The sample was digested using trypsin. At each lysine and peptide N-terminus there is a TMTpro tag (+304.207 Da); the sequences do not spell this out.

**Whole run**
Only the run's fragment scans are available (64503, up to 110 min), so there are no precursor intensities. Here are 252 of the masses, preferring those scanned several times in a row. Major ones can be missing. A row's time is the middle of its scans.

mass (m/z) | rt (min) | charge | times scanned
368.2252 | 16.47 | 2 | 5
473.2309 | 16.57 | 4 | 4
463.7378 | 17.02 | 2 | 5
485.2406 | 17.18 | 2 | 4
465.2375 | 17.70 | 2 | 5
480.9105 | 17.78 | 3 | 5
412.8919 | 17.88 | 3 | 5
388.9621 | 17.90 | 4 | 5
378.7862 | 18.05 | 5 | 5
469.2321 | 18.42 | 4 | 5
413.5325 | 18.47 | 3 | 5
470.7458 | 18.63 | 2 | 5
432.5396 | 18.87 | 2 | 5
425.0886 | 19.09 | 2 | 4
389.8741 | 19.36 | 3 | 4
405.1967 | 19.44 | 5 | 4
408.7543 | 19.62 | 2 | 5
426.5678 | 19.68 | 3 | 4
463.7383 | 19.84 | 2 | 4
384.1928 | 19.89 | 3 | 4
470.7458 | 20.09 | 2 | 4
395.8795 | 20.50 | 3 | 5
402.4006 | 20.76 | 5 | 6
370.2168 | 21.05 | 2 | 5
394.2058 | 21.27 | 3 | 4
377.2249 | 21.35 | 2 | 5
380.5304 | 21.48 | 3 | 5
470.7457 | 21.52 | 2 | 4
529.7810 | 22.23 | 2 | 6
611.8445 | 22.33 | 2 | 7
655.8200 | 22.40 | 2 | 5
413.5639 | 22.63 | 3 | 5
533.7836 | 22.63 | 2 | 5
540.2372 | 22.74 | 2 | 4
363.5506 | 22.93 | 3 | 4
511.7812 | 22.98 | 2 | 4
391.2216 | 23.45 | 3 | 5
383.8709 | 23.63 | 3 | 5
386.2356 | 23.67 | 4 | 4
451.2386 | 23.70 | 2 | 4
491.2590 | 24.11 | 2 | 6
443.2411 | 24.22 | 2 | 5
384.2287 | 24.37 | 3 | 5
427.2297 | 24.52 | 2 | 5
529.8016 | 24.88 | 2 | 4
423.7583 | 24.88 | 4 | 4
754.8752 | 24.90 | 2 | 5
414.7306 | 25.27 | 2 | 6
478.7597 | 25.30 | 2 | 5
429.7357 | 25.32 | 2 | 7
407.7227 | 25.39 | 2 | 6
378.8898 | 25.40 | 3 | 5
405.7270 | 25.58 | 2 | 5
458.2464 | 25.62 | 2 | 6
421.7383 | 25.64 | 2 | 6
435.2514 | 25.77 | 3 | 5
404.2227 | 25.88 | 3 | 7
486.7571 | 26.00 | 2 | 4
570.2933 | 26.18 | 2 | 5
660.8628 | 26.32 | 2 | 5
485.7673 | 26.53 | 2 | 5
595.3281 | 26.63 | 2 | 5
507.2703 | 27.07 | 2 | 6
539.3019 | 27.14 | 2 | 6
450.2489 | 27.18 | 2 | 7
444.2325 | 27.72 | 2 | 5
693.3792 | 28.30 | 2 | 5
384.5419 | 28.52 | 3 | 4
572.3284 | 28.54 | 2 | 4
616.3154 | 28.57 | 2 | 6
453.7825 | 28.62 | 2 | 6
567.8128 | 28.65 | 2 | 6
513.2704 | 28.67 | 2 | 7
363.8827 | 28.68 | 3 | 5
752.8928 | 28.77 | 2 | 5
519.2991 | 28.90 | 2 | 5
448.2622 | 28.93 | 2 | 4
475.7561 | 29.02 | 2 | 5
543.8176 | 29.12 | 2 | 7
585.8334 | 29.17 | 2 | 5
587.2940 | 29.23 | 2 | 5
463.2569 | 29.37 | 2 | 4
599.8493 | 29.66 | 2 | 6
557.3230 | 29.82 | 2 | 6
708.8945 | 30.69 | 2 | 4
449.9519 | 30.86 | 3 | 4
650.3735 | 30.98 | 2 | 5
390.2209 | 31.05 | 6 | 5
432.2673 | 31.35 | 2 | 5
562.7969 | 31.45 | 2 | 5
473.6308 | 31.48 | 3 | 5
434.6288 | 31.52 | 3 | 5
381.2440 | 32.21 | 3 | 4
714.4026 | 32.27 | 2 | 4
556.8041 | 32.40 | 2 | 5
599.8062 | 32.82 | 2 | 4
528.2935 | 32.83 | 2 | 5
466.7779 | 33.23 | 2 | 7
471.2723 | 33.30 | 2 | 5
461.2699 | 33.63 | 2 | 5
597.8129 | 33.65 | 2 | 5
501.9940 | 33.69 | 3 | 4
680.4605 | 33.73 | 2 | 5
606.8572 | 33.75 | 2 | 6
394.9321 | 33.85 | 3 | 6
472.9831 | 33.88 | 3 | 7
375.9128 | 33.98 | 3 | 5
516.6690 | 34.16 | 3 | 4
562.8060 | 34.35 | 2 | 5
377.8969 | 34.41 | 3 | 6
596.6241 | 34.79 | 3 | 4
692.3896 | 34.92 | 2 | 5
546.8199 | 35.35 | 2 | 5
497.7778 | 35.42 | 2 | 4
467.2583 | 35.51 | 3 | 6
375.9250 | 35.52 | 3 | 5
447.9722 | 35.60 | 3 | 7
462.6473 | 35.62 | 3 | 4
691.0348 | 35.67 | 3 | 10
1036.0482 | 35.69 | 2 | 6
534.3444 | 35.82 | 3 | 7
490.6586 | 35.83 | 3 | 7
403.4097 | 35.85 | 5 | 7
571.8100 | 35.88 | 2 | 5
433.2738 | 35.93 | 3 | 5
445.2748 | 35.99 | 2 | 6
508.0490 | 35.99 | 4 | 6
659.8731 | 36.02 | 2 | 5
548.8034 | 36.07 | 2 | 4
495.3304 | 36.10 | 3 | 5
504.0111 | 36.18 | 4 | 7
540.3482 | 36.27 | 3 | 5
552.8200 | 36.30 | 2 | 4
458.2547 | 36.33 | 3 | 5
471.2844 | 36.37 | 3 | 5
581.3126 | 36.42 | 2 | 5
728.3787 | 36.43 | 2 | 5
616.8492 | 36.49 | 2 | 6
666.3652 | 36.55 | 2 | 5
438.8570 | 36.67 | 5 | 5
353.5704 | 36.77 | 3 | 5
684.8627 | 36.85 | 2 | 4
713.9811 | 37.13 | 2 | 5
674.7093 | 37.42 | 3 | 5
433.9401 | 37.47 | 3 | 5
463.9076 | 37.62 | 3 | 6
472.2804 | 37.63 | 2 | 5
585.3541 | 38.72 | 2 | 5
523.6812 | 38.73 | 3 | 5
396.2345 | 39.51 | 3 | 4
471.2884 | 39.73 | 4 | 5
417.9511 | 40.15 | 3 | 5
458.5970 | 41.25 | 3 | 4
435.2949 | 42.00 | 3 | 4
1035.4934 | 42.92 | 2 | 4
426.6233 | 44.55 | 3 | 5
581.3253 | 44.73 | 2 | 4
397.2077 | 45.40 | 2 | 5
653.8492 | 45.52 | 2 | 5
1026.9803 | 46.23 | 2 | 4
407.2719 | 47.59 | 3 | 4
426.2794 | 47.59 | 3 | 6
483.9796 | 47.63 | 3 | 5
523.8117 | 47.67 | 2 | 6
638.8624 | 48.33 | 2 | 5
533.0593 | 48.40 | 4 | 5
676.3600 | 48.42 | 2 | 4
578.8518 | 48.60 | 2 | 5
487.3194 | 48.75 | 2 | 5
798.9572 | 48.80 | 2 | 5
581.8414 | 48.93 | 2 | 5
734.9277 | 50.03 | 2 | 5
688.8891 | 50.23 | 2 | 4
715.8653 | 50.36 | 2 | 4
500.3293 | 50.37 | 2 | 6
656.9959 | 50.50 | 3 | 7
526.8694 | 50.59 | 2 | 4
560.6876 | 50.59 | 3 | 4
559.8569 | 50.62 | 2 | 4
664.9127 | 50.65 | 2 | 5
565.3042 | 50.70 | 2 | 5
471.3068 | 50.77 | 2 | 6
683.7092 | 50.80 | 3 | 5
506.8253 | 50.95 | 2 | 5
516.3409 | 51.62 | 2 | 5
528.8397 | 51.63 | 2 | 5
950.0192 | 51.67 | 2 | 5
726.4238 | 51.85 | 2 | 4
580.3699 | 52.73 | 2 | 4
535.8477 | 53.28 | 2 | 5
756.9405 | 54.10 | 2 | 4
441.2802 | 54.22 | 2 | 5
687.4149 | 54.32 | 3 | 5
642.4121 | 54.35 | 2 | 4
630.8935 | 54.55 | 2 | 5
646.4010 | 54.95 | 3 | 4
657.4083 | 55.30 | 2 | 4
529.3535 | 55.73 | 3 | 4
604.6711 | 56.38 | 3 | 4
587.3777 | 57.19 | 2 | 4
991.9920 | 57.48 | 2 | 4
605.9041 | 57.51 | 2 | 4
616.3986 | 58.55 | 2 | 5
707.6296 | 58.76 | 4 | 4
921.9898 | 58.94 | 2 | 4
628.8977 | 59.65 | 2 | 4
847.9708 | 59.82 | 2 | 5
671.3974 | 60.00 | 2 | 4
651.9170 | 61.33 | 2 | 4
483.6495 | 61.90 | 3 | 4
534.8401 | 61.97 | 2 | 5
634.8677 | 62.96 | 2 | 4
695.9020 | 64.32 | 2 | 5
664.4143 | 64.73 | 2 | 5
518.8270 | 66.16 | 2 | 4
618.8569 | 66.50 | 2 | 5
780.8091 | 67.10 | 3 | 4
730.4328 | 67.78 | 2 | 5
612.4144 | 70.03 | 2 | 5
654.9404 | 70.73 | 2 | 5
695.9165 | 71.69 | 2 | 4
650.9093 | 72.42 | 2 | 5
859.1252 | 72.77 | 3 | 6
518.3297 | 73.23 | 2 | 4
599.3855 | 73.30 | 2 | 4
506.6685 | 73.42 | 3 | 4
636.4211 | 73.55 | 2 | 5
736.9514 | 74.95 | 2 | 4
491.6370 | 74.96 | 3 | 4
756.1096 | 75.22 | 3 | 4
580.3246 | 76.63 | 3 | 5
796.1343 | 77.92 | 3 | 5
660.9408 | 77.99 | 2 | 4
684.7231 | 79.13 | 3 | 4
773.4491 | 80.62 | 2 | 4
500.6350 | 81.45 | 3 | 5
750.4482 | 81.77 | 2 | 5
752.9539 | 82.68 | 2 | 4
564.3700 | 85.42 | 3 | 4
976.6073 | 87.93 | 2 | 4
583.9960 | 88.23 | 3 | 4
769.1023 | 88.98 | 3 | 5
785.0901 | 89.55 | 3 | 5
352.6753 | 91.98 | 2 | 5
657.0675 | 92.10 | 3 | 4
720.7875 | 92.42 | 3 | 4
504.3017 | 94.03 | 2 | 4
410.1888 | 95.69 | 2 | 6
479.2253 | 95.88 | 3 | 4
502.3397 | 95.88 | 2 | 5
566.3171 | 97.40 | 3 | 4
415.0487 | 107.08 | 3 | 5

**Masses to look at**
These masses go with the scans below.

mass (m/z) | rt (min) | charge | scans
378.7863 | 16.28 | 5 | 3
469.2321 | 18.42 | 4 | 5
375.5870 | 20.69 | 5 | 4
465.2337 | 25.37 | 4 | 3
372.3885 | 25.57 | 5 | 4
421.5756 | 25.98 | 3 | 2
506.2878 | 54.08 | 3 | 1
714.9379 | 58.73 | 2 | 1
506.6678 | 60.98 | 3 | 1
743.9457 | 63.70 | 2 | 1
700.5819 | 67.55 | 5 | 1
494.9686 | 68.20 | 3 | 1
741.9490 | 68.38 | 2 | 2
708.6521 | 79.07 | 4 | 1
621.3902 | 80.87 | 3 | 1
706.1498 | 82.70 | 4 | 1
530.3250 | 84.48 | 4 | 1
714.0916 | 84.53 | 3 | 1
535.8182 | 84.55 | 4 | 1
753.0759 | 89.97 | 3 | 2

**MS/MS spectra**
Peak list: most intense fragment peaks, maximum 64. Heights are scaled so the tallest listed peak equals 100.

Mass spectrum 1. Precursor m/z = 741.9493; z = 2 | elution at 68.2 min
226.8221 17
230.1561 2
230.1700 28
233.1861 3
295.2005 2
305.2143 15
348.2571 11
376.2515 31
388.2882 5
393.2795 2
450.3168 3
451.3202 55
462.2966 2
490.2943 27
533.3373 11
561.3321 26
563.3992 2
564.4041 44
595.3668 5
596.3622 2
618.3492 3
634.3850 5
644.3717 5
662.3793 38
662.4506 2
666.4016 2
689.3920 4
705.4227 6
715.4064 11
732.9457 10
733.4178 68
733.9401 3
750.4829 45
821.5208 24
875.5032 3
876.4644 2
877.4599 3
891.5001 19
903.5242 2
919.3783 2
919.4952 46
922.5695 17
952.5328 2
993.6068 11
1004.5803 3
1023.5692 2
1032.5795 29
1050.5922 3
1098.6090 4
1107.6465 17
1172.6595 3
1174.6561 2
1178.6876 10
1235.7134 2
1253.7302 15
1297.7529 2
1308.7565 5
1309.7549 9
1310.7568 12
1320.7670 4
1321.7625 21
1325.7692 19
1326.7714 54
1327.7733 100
Fragment assignments:
- b5, 733.4178
- y1, 451.3202
- b6, 919.4952
- y3, 750.4829
- y2, 564.4041
- b4, 662.3793
- b1, 376.2515
- b7, 1032.5795
- b2, 490.2943
- b3, 561.3321
- y4, 821.5208
- a6, 891.5001
- y5, 922.5695
- y7, 1107.6465
- whole tag, 305.2143
- y6, 993.6068
- a3, 533.3373
- b5-H2O, 715.4064
- a1, 348.2571
- precursor-H2O(2+), 732.9457
- a5, 705.4227
- b4-H2O, 644.3717
- a4, 634.3850
- a7, 1004.5803
- a2, 462.2966
Interpretation: ANATAWLK
Estimated probability: 99%
Alternative assignments: -

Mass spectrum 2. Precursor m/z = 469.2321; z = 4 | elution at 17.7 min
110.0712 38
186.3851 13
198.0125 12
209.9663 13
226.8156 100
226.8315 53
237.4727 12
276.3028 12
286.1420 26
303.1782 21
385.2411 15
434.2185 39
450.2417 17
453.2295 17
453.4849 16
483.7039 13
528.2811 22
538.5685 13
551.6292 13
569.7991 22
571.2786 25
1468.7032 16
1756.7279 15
Fragment assignments:
- y3, 434.2185
- immonium H, 110.0712
- y4(2+), 286.1420
- y4, 571.2786
- b6(2+), 528.2811
- y2, 303.1782
Interpretation: RHAQEEM[Oxidation]THMQR
Estimated probability: 90%
Alternative assignments: -

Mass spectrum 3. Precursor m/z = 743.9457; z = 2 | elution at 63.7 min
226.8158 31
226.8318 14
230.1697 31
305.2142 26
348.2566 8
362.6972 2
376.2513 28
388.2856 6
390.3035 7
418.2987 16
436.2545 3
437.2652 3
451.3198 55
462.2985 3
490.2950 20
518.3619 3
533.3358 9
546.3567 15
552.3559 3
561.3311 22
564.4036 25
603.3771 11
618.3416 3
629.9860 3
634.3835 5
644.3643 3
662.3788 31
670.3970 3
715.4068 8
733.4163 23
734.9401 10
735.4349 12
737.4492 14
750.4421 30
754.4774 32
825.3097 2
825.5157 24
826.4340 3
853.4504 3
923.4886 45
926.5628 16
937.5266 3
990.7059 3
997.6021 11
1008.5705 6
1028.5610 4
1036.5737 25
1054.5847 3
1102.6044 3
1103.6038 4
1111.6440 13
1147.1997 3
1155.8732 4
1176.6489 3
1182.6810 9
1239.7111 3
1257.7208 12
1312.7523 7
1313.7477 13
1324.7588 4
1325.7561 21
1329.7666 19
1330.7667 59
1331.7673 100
Compared with scan 1, the neutral mass is about 3.99 Da heavier. Shared peaks include scan 1's b1, b2, b3, b4, b5, y1 and y2. Shifted by that mass: scan 1's b6 to 923.4886, b7 to 1036.5737, y3 to 754.4774, y4 to 825.5157, y5 to 926.5628.
Fragment assignments:
- y1, 451.3198
- b6, 923.4886
- y3, 754.4774
- b4, 662.3788
- b1, 376.2513
- whole tag, 305.2142
- b7, 1036.5737
- y2, 564.4036
- y4, 825.5157
- b5, 733.4163
- b3, 561.3311
- b2, 490.2950
- y5, 926.5628
- y3-NH3, 737.4492
- y7, 1111.6440
- precursor-NH3(2+), 735.4349
- y6, 997.6021
- precursor-H2O(2+), 734.9401
- a3, 533.3358
- b5-H2O, 715.4068
- a1, 348.2566
- a4, 634.3835
- a2, 462.2985
- b4-H2O, 644.3643
Interpretation: ANATAW[Trp->Kynurenin]LK
Estimated probability: 90%
Alternative assignments: -

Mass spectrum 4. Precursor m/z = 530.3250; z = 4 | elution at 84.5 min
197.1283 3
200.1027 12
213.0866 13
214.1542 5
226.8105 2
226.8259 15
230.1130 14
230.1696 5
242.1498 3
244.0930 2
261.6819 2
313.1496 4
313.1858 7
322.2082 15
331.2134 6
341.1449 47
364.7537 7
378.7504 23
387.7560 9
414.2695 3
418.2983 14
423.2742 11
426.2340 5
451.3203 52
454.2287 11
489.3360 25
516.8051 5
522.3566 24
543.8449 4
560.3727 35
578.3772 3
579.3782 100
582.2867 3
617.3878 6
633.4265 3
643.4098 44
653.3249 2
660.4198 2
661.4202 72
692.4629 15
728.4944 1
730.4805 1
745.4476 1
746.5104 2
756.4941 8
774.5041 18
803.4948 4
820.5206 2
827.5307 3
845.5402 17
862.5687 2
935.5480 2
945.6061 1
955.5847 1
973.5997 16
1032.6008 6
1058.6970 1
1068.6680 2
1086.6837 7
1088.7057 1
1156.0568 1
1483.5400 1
Fragment assignments:
- y3, 579.3782
- b4, 661.4202
- y1, 451.3203
- internal-PDQ, 341.1449
- b4-H2O, 643.4098
- b3, 560.3727
- b2, 489.3360
- y2, 522.3566
- b5, 774.5041
- b6, 845.5402
- b7, 973.5997
- y4, 692.4629
- b1, 418.2983
- internal-PD, 213.0866
- internal-AQ, 200.1027
- internal-QLPD, 454.2287
- b5-H2O, 756.4941
- b8, 1086.6837
- internal-IAQ, 313.1858
- y7, 1032.6008
- y7(2+), 516.8051
- internal-QL-CO, 214.1542
- y5-NH3, 803.4948
- a4, 633.4265
- internal-QL, 242.1498
- internal-PDQIGA, 582.2867
- b6-H2O, 827.5307
- internal-DQ, 244.0930
- y2(2+), 261.6819
- a5, 746.5104
- y6, 935.5480
- y5, 820.5206
- b8-H2O, 1068.6680
- a7, 945.6061
- b7-H2O, 955.5847
Interpretation: LAATIAQLPDQIGAK
Estimated probability: 99%
Alternative assignments: -

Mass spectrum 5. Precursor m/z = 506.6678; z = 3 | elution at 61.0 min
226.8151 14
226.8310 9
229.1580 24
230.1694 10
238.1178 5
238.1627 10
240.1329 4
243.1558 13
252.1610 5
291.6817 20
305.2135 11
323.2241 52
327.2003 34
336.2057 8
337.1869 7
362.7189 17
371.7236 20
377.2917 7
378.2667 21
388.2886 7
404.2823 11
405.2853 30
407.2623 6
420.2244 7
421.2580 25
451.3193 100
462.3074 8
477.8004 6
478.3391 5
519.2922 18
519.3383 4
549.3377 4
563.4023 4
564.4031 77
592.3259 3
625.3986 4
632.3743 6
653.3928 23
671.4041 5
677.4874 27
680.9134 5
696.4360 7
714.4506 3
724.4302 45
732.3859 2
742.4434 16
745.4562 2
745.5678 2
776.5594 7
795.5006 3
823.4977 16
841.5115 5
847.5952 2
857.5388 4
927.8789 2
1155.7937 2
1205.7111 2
Fragment assignments:
- y1, 451.3193
- y2, 564.4031
- b5-H2O, 724.4302
- y3, 677.4874
- b4-H2O, 653.3928
- a1, 378.2667
- b6-H2O, 823.4977
- b5, 742.4434
- whole tag, 305.2135
- y4, 776.5594
- internal-PPAA, 337.1869
- b6, 841.5115
- b4, 671.4041
- internal-PAA, 240.1329
- internal-PPAAVL, 549.3377
- a5, 714.4506
- y5, 847.5952
Interpretation: TPPAAVLLK
Estimated probability: 99%
Alternative assignments: -

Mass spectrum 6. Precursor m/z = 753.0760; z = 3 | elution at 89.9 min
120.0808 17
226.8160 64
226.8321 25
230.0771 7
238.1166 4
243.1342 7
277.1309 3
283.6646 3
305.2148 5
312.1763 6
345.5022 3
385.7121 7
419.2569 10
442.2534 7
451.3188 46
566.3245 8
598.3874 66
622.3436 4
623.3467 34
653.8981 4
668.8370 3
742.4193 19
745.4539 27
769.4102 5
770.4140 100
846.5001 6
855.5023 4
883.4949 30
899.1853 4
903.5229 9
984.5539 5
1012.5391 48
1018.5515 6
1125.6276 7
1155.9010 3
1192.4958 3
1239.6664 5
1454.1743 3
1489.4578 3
Fragment assignments:
- b4, 770.4140
- y2, 598.3874
- b6, 1012.5391
- y1, 451.3188
- b3, 623.3467
- b5, 883.4949
- y3, 745.4539
- a4, 742.4193
- immonium F, 120.0808
- b1, 419.2569
- y5, 903.5229
- b2, 566.3245
- internal-ND, 230.0771
- internal-IE, 243.1342
- b7, 1125.6276
- y4, 846.5001
- y6, 1018.5515
- whole tag, 305.2148
- b8, 1239.6664
- a5, 855.5023
Interpretation: NFGFIELNDGTFFK
Estimated probability: 99%
Alternative assignments: -

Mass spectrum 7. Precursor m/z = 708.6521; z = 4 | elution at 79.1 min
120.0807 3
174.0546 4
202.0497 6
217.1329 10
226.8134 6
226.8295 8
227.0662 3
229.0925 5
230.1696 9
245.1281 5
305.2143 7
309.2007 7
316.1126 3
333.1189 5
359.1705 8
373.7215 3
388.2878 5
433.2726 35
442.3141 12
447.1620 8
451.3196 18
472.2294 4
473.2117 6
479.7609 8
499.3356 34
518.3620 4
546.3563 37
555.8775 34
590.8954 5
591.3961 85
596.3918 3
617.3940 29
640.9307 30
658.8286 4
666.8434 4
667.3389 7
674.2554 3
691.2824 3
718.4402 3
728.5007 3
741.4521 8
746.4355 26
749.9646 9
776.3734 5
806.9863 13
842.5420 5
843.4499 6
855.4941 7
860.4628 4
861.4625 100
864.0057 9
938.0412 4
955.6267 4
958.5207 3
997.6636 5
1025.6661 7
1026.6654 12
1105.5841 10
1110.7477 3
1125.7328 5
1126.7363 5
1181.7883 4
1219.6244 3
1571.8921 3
Fragment assignments:
- b5, 861.4625
- y5(2+), 591.3961
- b2, 546.3563
- b1, 433.2726
- y3(2+), 499.3356
- y4(2+), 555.8775
- y6(2+), 640.9307
- b3, 617.3940
- b4, 746.4355
- y1, 451.3196
- y8(2+), 806.9863
- y2(2+), 442.3141
- internal-PF-CO, 217.1329
- b7, 1105.5841
- y9(2+), 864.0057
- y7(2+), 749.9646
- y7-NH3(2+), 741.4521
- internal-PFN, 359.1705
- internal-NNW[Dioxidation], 447.1620
- y9-NH3(2+), 855.4941
- whole tag, 305.2143
- internal-PFNN, 473.2117
- b5-H2O, 843.4499
- internal-PF, 245.1281
- internal-NW[Dioxidation], 333.1189
- y3, 997.6636
- internal-NN, 229.0925
- y5, 1181.7883
- a2, 518.3620
- immonium F, 120.0807
- b6, 958.5207
- b8, 1219.6244
- internal-AED, 316.1126
- internal-PFNNW[Dioxidation], 691.2824
- a4, 718.4402
- y4, 1110.7477
Interpretation: QLAEDPFNNW[Dioxidation]VALNKK
Estimated probability: 90%
Alternative assignments: -

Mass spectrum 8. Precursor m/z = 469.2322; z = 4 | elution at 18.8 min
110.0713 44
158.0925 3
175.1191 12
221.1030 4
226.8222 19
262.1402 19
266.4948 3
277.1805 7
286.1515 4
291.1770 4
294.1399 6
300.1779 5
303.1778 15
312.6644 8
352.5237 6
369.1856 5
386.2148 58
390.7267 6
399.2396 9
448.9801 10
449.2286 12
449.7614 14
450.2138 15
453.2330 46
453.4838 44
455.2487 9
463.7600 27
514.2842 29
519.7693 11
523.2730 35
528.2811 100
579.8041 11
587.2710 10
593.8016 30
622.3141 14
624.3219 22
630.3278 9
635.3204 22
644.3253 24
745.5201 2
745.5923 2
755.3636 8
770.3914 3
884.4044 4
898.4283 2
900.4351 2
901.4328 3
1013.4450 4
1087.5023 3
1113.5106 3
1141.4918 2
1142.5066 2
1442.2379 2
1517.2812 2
Fragment assignments:
- b6(2+), 528.2811
- y3-CH4SO, 386.2148
- precursor-CH4SO(4+), 453.2330
- immonium H, 110.0713
- precursor-CH4SO(4+) iso1, 453.4838
- y4-CH4SO, 523.2730
- b7(2+), 593.8016
- b5(2+), 463.7600
- b8(2+), 644.3253
- y5-CH4SO, 624.3219
- b8-H2O(2+), 635.3204
- y4-CH4SO(2+), 262.1402
- y2, 303.1778
- y3, 450.2138
- y1, 175.1191
- b6-NH3(2+), 519.7693
- y4, 587.2710
- b5-NH3(2+), 455.2487
- b4(2+), 399.2396
- y6-CH4SO, 755.3636
- b6(3+), 352.5237
- b4-NH3(2+), 390.7267
- y4(2+), 294.1399
- y7-CH4SO, 884.4044
- y8-CH4SO, 1013.4450
- b2-NH3(2+), 291.1770
- y2-NH3, 286.1515
- b4(3+), 266.4948
- y1-NH3, 158.0925
Interpretation: RHAQEEMTHM[Oxidation]QR
Estimated probability: 99%
Alternative assignments: -

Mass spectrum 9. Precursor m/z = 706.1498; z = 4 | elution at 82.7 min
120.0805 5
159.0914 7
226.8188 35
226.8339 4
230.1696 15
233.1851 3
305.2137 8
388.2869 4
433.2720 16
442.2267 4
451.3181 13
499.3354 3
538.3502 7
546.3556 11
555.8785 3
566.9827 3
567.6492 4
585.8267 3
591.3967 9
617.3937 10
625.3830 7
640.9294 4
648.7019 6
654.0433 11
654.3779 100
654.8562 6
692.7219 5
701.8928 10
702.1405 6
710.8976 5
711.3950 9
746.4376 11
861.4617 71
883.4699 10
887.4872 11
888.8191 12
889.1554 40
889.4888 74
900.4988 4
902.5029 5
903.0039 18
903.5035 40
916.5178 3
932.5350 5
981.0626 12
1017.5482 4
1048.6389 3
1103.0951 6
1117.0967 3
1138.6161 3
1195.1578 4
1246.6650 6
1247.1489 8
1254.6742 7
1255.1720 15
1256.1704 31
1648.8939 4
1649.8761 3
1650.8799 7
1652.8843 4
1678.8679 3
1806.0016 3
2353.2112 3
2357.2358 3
Fragment assignments: nothing assigned
Interpretation: unassigned

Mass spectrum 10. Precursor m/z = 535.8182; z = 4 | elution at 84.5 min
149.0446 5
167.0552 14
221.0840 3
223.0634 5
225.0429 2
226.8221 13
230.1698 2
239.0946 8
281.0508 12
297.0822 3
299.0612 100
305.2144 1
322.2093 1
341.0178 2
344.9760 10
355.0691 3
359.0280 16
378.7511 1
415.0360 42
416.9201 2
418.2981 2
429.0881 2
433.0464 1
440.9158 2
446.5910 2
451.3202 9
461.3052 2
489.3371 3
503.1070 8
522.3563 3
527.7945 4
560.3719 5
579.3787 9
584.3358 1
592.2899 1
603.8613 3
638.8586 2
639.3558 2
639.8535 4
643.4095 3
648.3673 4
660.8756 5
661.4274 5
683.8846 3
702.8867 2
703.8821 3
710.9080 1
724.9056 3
Relative to scan 4, the neutral mass is about 21.97 Da heavier. Shared peaks include scan 4's b1, b2, b3, y1, y2 and y3. Moved by the same mass, divided by the ion's charge: that scan's y7(2+) to 527.7945.
Fragment assignments:
- y3, 579.3787
- y1, 451.3202
- b3, 560.3719
- y9-NH3(2+), 639.8535
- y9(2+), 648.3673
- y7(2+), 527.7945
- b4-H2O, 643.4095
- y2, 522.3563
- b2, 489.3371
- y10(2+), 683.8846
- y9-H2O(2+), 639.3558
- b1, 418.2981
- y8(2+), 584.3358
- whole tag, 305.2144
Interpretation: LAATIAQLPDQIGAK with a sodium ion in place of a proton (+21.982 Da) (unlocalised)
Estimated probability: 90%
Alternative assignments: -

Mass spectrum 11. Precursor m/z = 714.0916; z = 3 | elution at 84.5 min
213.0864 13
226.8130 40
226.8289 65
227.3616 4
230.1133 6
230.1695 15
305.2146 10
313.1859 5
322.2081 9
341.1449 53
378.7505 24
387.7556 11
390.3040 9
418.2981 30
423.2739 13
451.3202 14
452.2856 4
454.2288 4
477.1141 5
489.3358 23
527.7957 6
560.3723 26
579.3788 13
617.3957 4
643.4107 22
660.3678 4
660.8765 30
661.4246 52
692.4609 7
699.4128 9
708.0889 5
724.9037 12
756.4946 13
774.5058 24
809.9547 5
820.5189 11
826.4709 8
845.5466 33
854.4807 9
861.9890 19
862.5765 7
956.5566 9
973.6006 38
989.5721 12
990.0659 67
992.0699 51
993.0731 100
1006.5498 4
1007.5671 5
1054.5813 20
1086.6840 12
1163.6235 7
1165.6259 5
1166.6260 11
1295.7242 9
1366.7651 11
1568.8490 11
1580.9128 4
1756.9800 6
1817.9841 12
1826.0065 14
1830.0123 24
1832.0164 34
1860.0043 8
Same neutral mass as scan 10, in a different charge state and at about the same time. Recurring here: scan 10's b1, b2, b3, y1, y3 and y7(2+).
Fragment assignments:
- b4, 661.4246
- b7, 973.6006
- b6, 845.5466
- b1, 418.2981
- b3, 560.3723
- b5, 774.5058
- b2, 489.3358
- b4-H2O, 643.4107
- y7, 1054.5813
- y14(2+), 861.9890
- y1, 451.3202
- y3, 579.3788
- b5-H2O, 756.4946
- b8, 1086.6840
- y10, 1366.7651
- y5, 820.5189
- whole tag, 305.2146
- a1, 390.3040
- y9, 1295.7242
- y13(2+), 826.4709
- y4, 692.4609
- y7(2+), 527.7957
- internal-IAQ, 313.1859
- precursor-H2O(3+), 708.0889
Interpretation: LAATIAQLPDQIGAK, carrying a sodium ion in place of a proton (+21.982 Da) at an undetermined site
Estimated probability: 90%
Alternative assignments: -

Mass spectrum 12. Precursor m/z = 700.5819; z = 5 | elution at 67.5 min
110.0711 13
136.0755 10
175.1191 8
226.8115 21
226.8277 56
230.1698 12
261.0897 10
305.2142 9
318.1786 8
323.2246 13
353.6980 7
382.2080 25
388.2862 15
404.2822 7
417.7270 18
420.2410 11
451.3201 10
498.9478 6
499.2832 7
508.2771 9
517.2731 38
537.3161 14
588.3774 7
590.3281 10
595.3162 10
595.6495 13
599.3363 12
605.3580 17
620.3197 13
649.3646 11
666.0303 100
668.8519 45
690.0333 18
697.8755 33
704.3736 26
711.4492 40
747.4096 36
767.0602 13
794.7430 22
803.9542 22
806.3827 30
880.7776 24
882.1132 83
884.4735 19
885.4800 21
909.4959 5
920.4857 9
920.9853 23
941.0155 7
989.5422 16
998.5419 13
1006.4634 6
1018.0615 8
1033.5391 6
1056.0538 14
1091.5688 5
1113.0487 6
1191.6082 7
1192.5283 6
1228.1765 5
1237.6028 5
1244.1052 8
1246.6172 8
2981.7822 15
Fragment assignments: nothing assigned
Interpretation: unidentified

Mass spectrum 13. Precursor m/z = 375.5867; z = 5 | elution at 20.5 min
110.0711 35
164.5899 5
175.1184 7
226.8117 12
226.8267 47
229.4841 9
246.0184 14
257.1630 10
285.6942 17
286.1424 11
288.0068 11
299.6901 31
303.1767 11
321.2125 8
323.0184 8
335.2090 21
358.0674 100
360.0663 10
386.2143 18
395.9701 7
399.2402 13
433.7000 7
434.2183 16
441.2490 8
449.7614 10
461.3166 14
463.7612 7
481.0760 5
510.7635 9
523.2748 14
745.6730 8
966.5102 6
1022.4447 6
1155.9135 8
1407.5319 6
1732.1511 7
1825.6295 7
The same neutral mass as scan 2, at another charge, but 3 min later. Shared peaks include that scan's y2, y3 and y4(2+).
Fragment assignments:
- immonium H, 110.0711
- b2(2+), 299.6901
- b3(2+), 335.2090
- y3, 434.2183
- b1, 461.3166
- b4(2+), 399.2402
- y4(2+), 286.1424
- y2, 303.1767
- y1, 175.1184
- b5(2+), 463.7612
Interpretation: RHAQEEM[Oxidation]THMQR
Estimated probability: 99%
Alternative assignments: -

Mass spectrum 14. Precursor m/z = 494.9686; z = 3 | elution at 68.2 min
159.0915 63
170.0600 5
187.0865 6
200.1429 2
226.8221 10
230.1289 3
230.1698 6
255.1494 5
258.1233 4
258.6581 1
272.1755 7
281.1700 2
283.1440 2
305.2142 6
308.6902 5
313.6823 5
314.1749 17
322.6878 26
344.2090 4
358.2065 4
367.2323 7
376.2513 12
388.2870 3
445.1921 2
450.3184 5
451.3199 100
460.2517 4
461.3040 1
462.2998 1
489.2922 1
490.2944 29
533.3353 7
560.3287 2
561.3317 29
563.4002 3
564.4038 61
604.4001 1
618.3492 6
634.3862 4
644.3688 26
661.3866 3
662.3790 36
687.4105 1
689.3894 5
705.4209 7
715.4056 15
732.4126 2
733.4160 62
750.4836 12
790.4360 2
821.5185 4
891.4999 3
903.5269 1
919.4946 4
The same neutral mass as scan 1, at another charge and at about the same time. Shared peaks include scan 1's b3, b4, b5, b6, y1, y2, y3 and y4.
Fragment assignments:
- y1, 451.3199
- immonium W, 159.0915
- b5, 733.4160
- y2, 564.4038
- b4, 662.3790
- b2, 490.2944
- b3, 561.3317
- b4-H2O, 644.3688
- b5-H2O, 715.4056
- b1, 376.2513
- y3, 750.4836
- a5, 705.4209
- a3, 533.3353
- y3-NH3(2+), 367.2323
- whole tag, 305.2142
- internal-AW, 258.1233
- a4, 634.3862
- b6, 919.4946
- y4, 821.5185
- a6, 891.4999
- internal-AW-CO, 230.1289
- a2, 462.2998
- precursor-NH3(3+), 489.2922
Interpretation: ANATAWLK
Estimated probability: 99%
Alternative assignments: -

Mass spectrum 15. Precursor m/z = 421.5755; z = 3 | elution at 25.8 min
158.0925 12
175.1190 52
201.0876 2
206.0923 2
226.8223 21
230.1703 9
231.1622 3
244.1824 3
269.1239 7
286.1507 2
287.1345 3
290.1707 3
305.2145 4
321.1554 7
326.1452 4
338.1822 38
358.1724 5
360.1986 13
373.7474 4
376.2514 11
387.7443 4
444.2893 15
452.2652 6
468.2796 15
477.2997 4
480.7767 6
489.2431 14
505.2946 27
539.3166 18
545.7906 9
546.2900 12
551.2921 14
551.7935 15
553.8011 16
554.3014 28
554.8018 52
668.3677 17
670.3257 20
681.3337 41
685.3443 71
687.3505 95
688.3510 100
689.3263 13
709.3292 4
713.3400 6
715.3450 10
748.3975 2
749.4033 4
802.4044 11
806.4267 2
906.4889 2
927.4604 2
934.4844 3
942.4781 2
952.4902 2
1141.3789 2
Fragment assignments:
- y1, 175.1190
- y4, 489.2431
- y3, 360.1986
- y6, 689.3263
- y1-NH3, 158.0925
- y7, 802.4044
- b5(2+), 452.2652
- b6(2+), 480.7767
- b4(2+), 387.7443
- whole tag, 305.2145
- b1(2+), 231.1622
- y2-NH3, 286.1507
Interpretation: RIAEEGQR
Estimated probability: 99%
Alternative assignments: -

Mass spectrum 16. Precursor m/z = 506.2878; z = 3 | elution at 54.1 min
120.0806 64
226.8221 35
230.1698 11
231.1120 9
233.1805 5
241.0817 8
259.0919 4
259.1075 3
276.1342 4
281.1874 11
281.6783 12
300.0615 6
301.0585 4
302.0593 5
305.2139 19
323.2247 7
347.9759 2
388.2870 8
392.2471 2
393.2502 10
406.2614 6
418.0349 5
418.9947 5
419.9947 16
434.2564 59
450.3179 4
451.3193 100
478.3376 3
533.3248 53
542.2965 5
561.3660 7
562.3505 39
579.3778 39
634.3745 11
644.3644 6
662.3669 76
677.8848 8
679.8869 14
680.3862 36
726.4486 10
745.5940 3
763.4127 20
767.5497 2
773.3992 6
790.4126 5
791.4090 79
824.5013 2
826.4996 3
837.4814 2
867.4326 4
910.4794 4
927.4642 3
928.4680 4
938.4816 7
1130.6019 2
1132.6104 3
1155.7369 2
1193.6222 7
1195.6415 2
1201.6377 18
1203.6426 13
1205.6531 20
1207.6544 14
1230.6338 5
Fragment assignments:
- y1, 451.3193
- b4, 791.4090
- b3, 662.3669
- immonium F, 120.0806
- b1, 434.2564
- b2, 533.3248
- y2, 579.3778
- y2-NH3, 562.3505
- a4, 763.4127
- whole tag, 305.2139
- y2-NH3(2+), 281.6783
- a3, 634.3745
- y3, 726.4486
- internal-EE-H2O, 241.0817
- y2-H2O, 561.3660
- b5, 938.4816
- b4-H2O, 773.3992
- a1, 406.2614
- internal-FQ, 276.1342
- a5, 910.4794
- internal-EE, 259.0919
- y4-H2O, 837.4814
Interpretation: EVEEFQK
Estimated probability: 99%
Alternative assignments: -

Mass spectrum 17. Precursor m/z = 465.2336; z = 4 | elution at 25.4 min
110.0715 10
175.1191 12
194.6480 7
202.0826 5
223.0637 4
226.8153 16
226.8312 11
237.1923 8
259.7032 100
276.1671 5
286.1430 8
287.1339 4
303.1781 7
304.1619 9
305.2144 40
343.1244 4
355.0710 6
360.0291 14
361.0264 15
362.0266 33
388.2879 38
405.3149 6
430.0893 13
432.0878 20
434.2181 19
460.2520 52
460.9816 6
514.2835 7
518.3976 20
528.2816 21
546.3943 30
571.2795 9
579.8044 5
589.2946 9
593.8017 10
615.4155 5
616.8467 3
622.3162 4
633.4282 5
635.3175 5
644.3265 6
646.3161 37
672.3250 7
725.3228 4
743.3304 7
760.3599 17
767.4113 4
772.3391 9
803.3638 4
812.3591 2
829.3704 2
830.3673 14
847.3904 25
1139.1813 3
Compared with scan 13, this peptide measures about 15.99 Da lighter. The peaks in common include that scan's y1, y2, y3 and y4(2+).
Fragment assignments:
- whole tag, 305.2144
- b6(2+), 528.2816
- y3, 434.2181
- y1, 175.1191
- b7(2+), 593.8017
- immonium H, 110.0715
- y4, 571.2795
- y4(2+), 286.1430
- y2, 303.1781
- y5, 672.3250
- precursor-NH3(4+), 460.9816
- b8(2+), 644.3265
- b8-H2O(2+), 635.3175
- y6, 803.3638
Interpretation: RHAQEEMTHMQR
Estimated probability: 99%
Alternative assignments: -

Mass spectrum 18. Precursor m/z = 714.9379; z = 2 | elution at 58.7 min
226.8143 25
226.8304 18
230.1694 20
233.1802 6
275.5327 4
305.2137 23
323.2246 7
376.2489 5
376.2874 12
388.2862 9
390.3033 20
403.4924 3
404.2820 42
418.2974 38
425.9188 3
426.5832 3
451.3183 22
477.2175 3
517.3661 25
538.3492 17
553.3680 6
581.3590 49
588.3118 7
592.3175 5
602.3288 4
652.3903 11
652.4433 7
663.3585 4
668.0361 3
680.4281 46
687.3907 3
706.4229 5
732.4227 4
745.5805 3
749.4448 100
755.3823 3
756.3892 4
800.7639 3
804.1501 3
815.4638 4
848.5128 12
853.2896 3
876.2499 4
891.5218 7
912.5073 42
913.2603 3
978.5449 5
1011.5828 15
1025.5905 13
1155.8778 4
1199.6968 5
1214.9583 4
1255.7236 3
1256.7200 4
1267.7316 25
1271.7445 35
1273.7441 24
Fragment assignments:
- y4, 749.4448
- b2, 581.3590
- b3, 680.4281
- b1, 418.2974
- whole tag, 305.2137
- y1, 451.3183
- a1, 390.3033
- y2, 538.3492
- y6, 1011.5828
- y5, 848.5128
- y3, 652.3903
- b5, 891.5218
- a2, 553.3680
- precursor-NH3(2+), 706.4229
- b6, 978.5449
- y4-NH3, 732.4227
Interpretation: IYVPNSK
Estimated probability: 99%
Alternative assignments: -

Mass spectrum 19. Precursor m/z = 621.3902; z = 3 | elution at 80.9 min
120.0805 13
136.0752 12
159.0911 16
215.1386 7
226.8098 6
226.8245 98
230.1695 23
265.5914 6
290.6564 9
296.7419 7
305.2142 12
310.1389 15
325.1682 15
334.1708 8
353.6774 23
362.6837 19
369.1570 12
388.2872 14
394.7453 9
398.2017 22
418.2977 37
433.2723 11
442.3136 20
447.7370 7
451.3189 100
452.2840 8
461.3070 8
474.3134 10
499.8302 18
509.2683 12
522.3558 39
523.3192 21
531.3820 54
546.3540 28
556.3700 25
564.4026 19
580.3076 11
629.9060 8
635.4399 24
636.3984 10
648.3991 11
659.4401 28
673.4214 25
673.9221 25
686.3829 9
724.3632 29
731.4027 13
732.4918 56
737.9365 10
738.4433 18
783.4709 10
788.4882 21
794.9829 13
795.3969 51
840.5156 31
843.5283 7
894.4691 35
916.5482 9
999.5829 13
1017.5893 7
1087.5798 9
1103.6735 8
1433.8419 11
Fragment assignments:
- y1, 451.3189
- y4, 732.4918
- b3, 659.4401
- b2, 546.3540
- y3, 635.4399
- b4, 788.4882
- y2, 564.4026
- b6-H2O, 999.5829
- whole tag, 305.2142
- b1, 433.2723
- b5, 916.5482
- b6, 1017.5893
Interpretation: QLLEQTLPAIK
Estimated probability: 99%
Alternative assignments: -

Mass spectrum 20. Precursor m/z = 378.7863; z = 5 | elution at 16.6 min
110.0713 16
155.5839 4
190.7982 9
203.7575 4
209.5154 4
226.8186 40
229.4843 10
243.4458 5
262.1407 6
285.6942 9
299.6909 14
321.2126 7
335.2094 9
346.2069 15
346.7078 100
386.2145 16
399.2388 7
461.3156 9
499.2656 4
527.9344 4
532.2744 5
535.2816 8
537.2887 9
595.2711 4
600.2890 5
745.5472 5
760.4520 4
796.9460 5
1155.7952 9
Compared with scan 13, this peptide measures about 16.00 Da heavier. The peaks in common include that scan's b1, b2(2+), b3(2+) and b4(2+).
Fragment assignments:
- y3-CH4SO, 386.2145
- immonium H, 110.0713
- b2(2+), 299.6909
- b3(2+), 335.2094
- b1, 461.3156
- b4(2+), 399.2388
Interpretation: RHAQEEM[Oxidation]THM[Oxidation]QR
Estimated probability: 90%
Alternative assignments: -

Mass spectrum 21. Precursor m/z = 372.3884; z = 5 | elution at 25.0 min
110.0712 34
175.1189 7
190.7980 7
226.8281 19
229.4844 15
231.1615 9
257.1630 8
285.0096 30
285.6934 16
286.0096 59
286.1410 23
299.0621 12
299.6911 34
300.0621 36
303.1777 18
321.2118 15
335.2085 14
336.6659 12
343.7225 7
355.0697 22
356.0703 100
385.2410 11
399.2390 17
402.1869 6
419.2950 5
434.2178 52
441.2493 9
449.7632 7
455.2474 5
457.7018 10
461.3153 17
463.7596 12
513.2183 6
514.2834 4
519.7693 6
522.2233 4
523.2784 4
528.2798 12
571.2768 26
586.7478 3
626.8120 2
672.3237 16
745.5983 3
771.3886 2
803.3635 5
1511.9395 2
Same neutral mass as scan 17, at another charge and at about the same time. Recurring here: that scan's b6(2+), y1, y2, y3, y4, y4(2+), y5 and y6.
Fragment assignments:
- y3, 434.2178
- immonium H, 110.0712
- b2(2+), 299.6911
- y4, 571.2768
- y4(2+), 286.1410
- y2, 303.1777
- b1, 461.3153
- b4(2+), 399.2390
- y5, 672.3237
- b3(2+), 335.2085
- b5(2+), 463.7596
- y5(2+), 336.6659
- b6(2+), 528.2798
- y7-H2O(2+), 457.7018
- b1(2+), 231.1615
- y1, 175.1189
- y6(2+), 402.1869
- b6-NH3(2+), 519.7693
- b5-NH3(2+), 455.2474
- y6, 803.3635
- y8-H2O(2+), 522.2233
- y9-NH3(2+), 586.7478
Interpretation: RHAQEEMTHMQR
Estimated probability: 99%
Alternative assignments: -

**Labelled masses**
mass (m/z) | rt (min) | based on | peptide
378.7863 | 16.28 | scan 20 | RHAQEEM[Oxidation]THM[Oxidation]QR
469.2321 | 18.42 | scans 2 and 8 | RHAQEEMTHM[Oxidation]QR
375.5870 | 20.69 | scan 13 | RHAQEEM[Oxidation]THMQR
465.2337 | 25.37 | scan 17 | RHAQEEMTHMQR
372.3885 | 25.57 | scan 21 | RHAQEEMTHMQR
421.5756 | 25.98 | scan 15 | RIAEEGQR
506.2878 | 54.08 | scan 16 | EVEEFQK
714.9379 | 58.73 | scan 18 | IYVPNSK
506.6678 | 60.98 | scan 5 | TPPAAVLLK
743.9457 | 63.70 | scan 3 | ANATAW[Trp->Kynurenin]LK
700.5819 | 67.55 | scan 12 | not assigned
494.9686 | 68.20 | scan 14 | ANATAWLK
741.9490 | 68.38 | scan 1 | ANATAWLK
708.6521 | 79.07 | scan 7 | QLAEDPFNNW[Dioxidation]VALNKK
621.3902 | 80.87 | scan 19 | QLLEQTLPAIK
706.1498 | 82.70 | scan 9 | not assigned
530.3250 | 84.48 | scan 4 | LAATIAQLPDQIGAK
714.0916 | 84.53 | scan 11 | LAATIAQLPDQIGAK, carrying a sodium ion in place of a proton (+21.982 Da) at an undetermined site
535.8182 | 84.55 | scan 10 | LAATIAQLPDQIGAK + a sodium ion in place of a proton (+21.982 Da) (site open)
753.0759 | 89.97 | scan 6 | NFGFIELNDGTFFK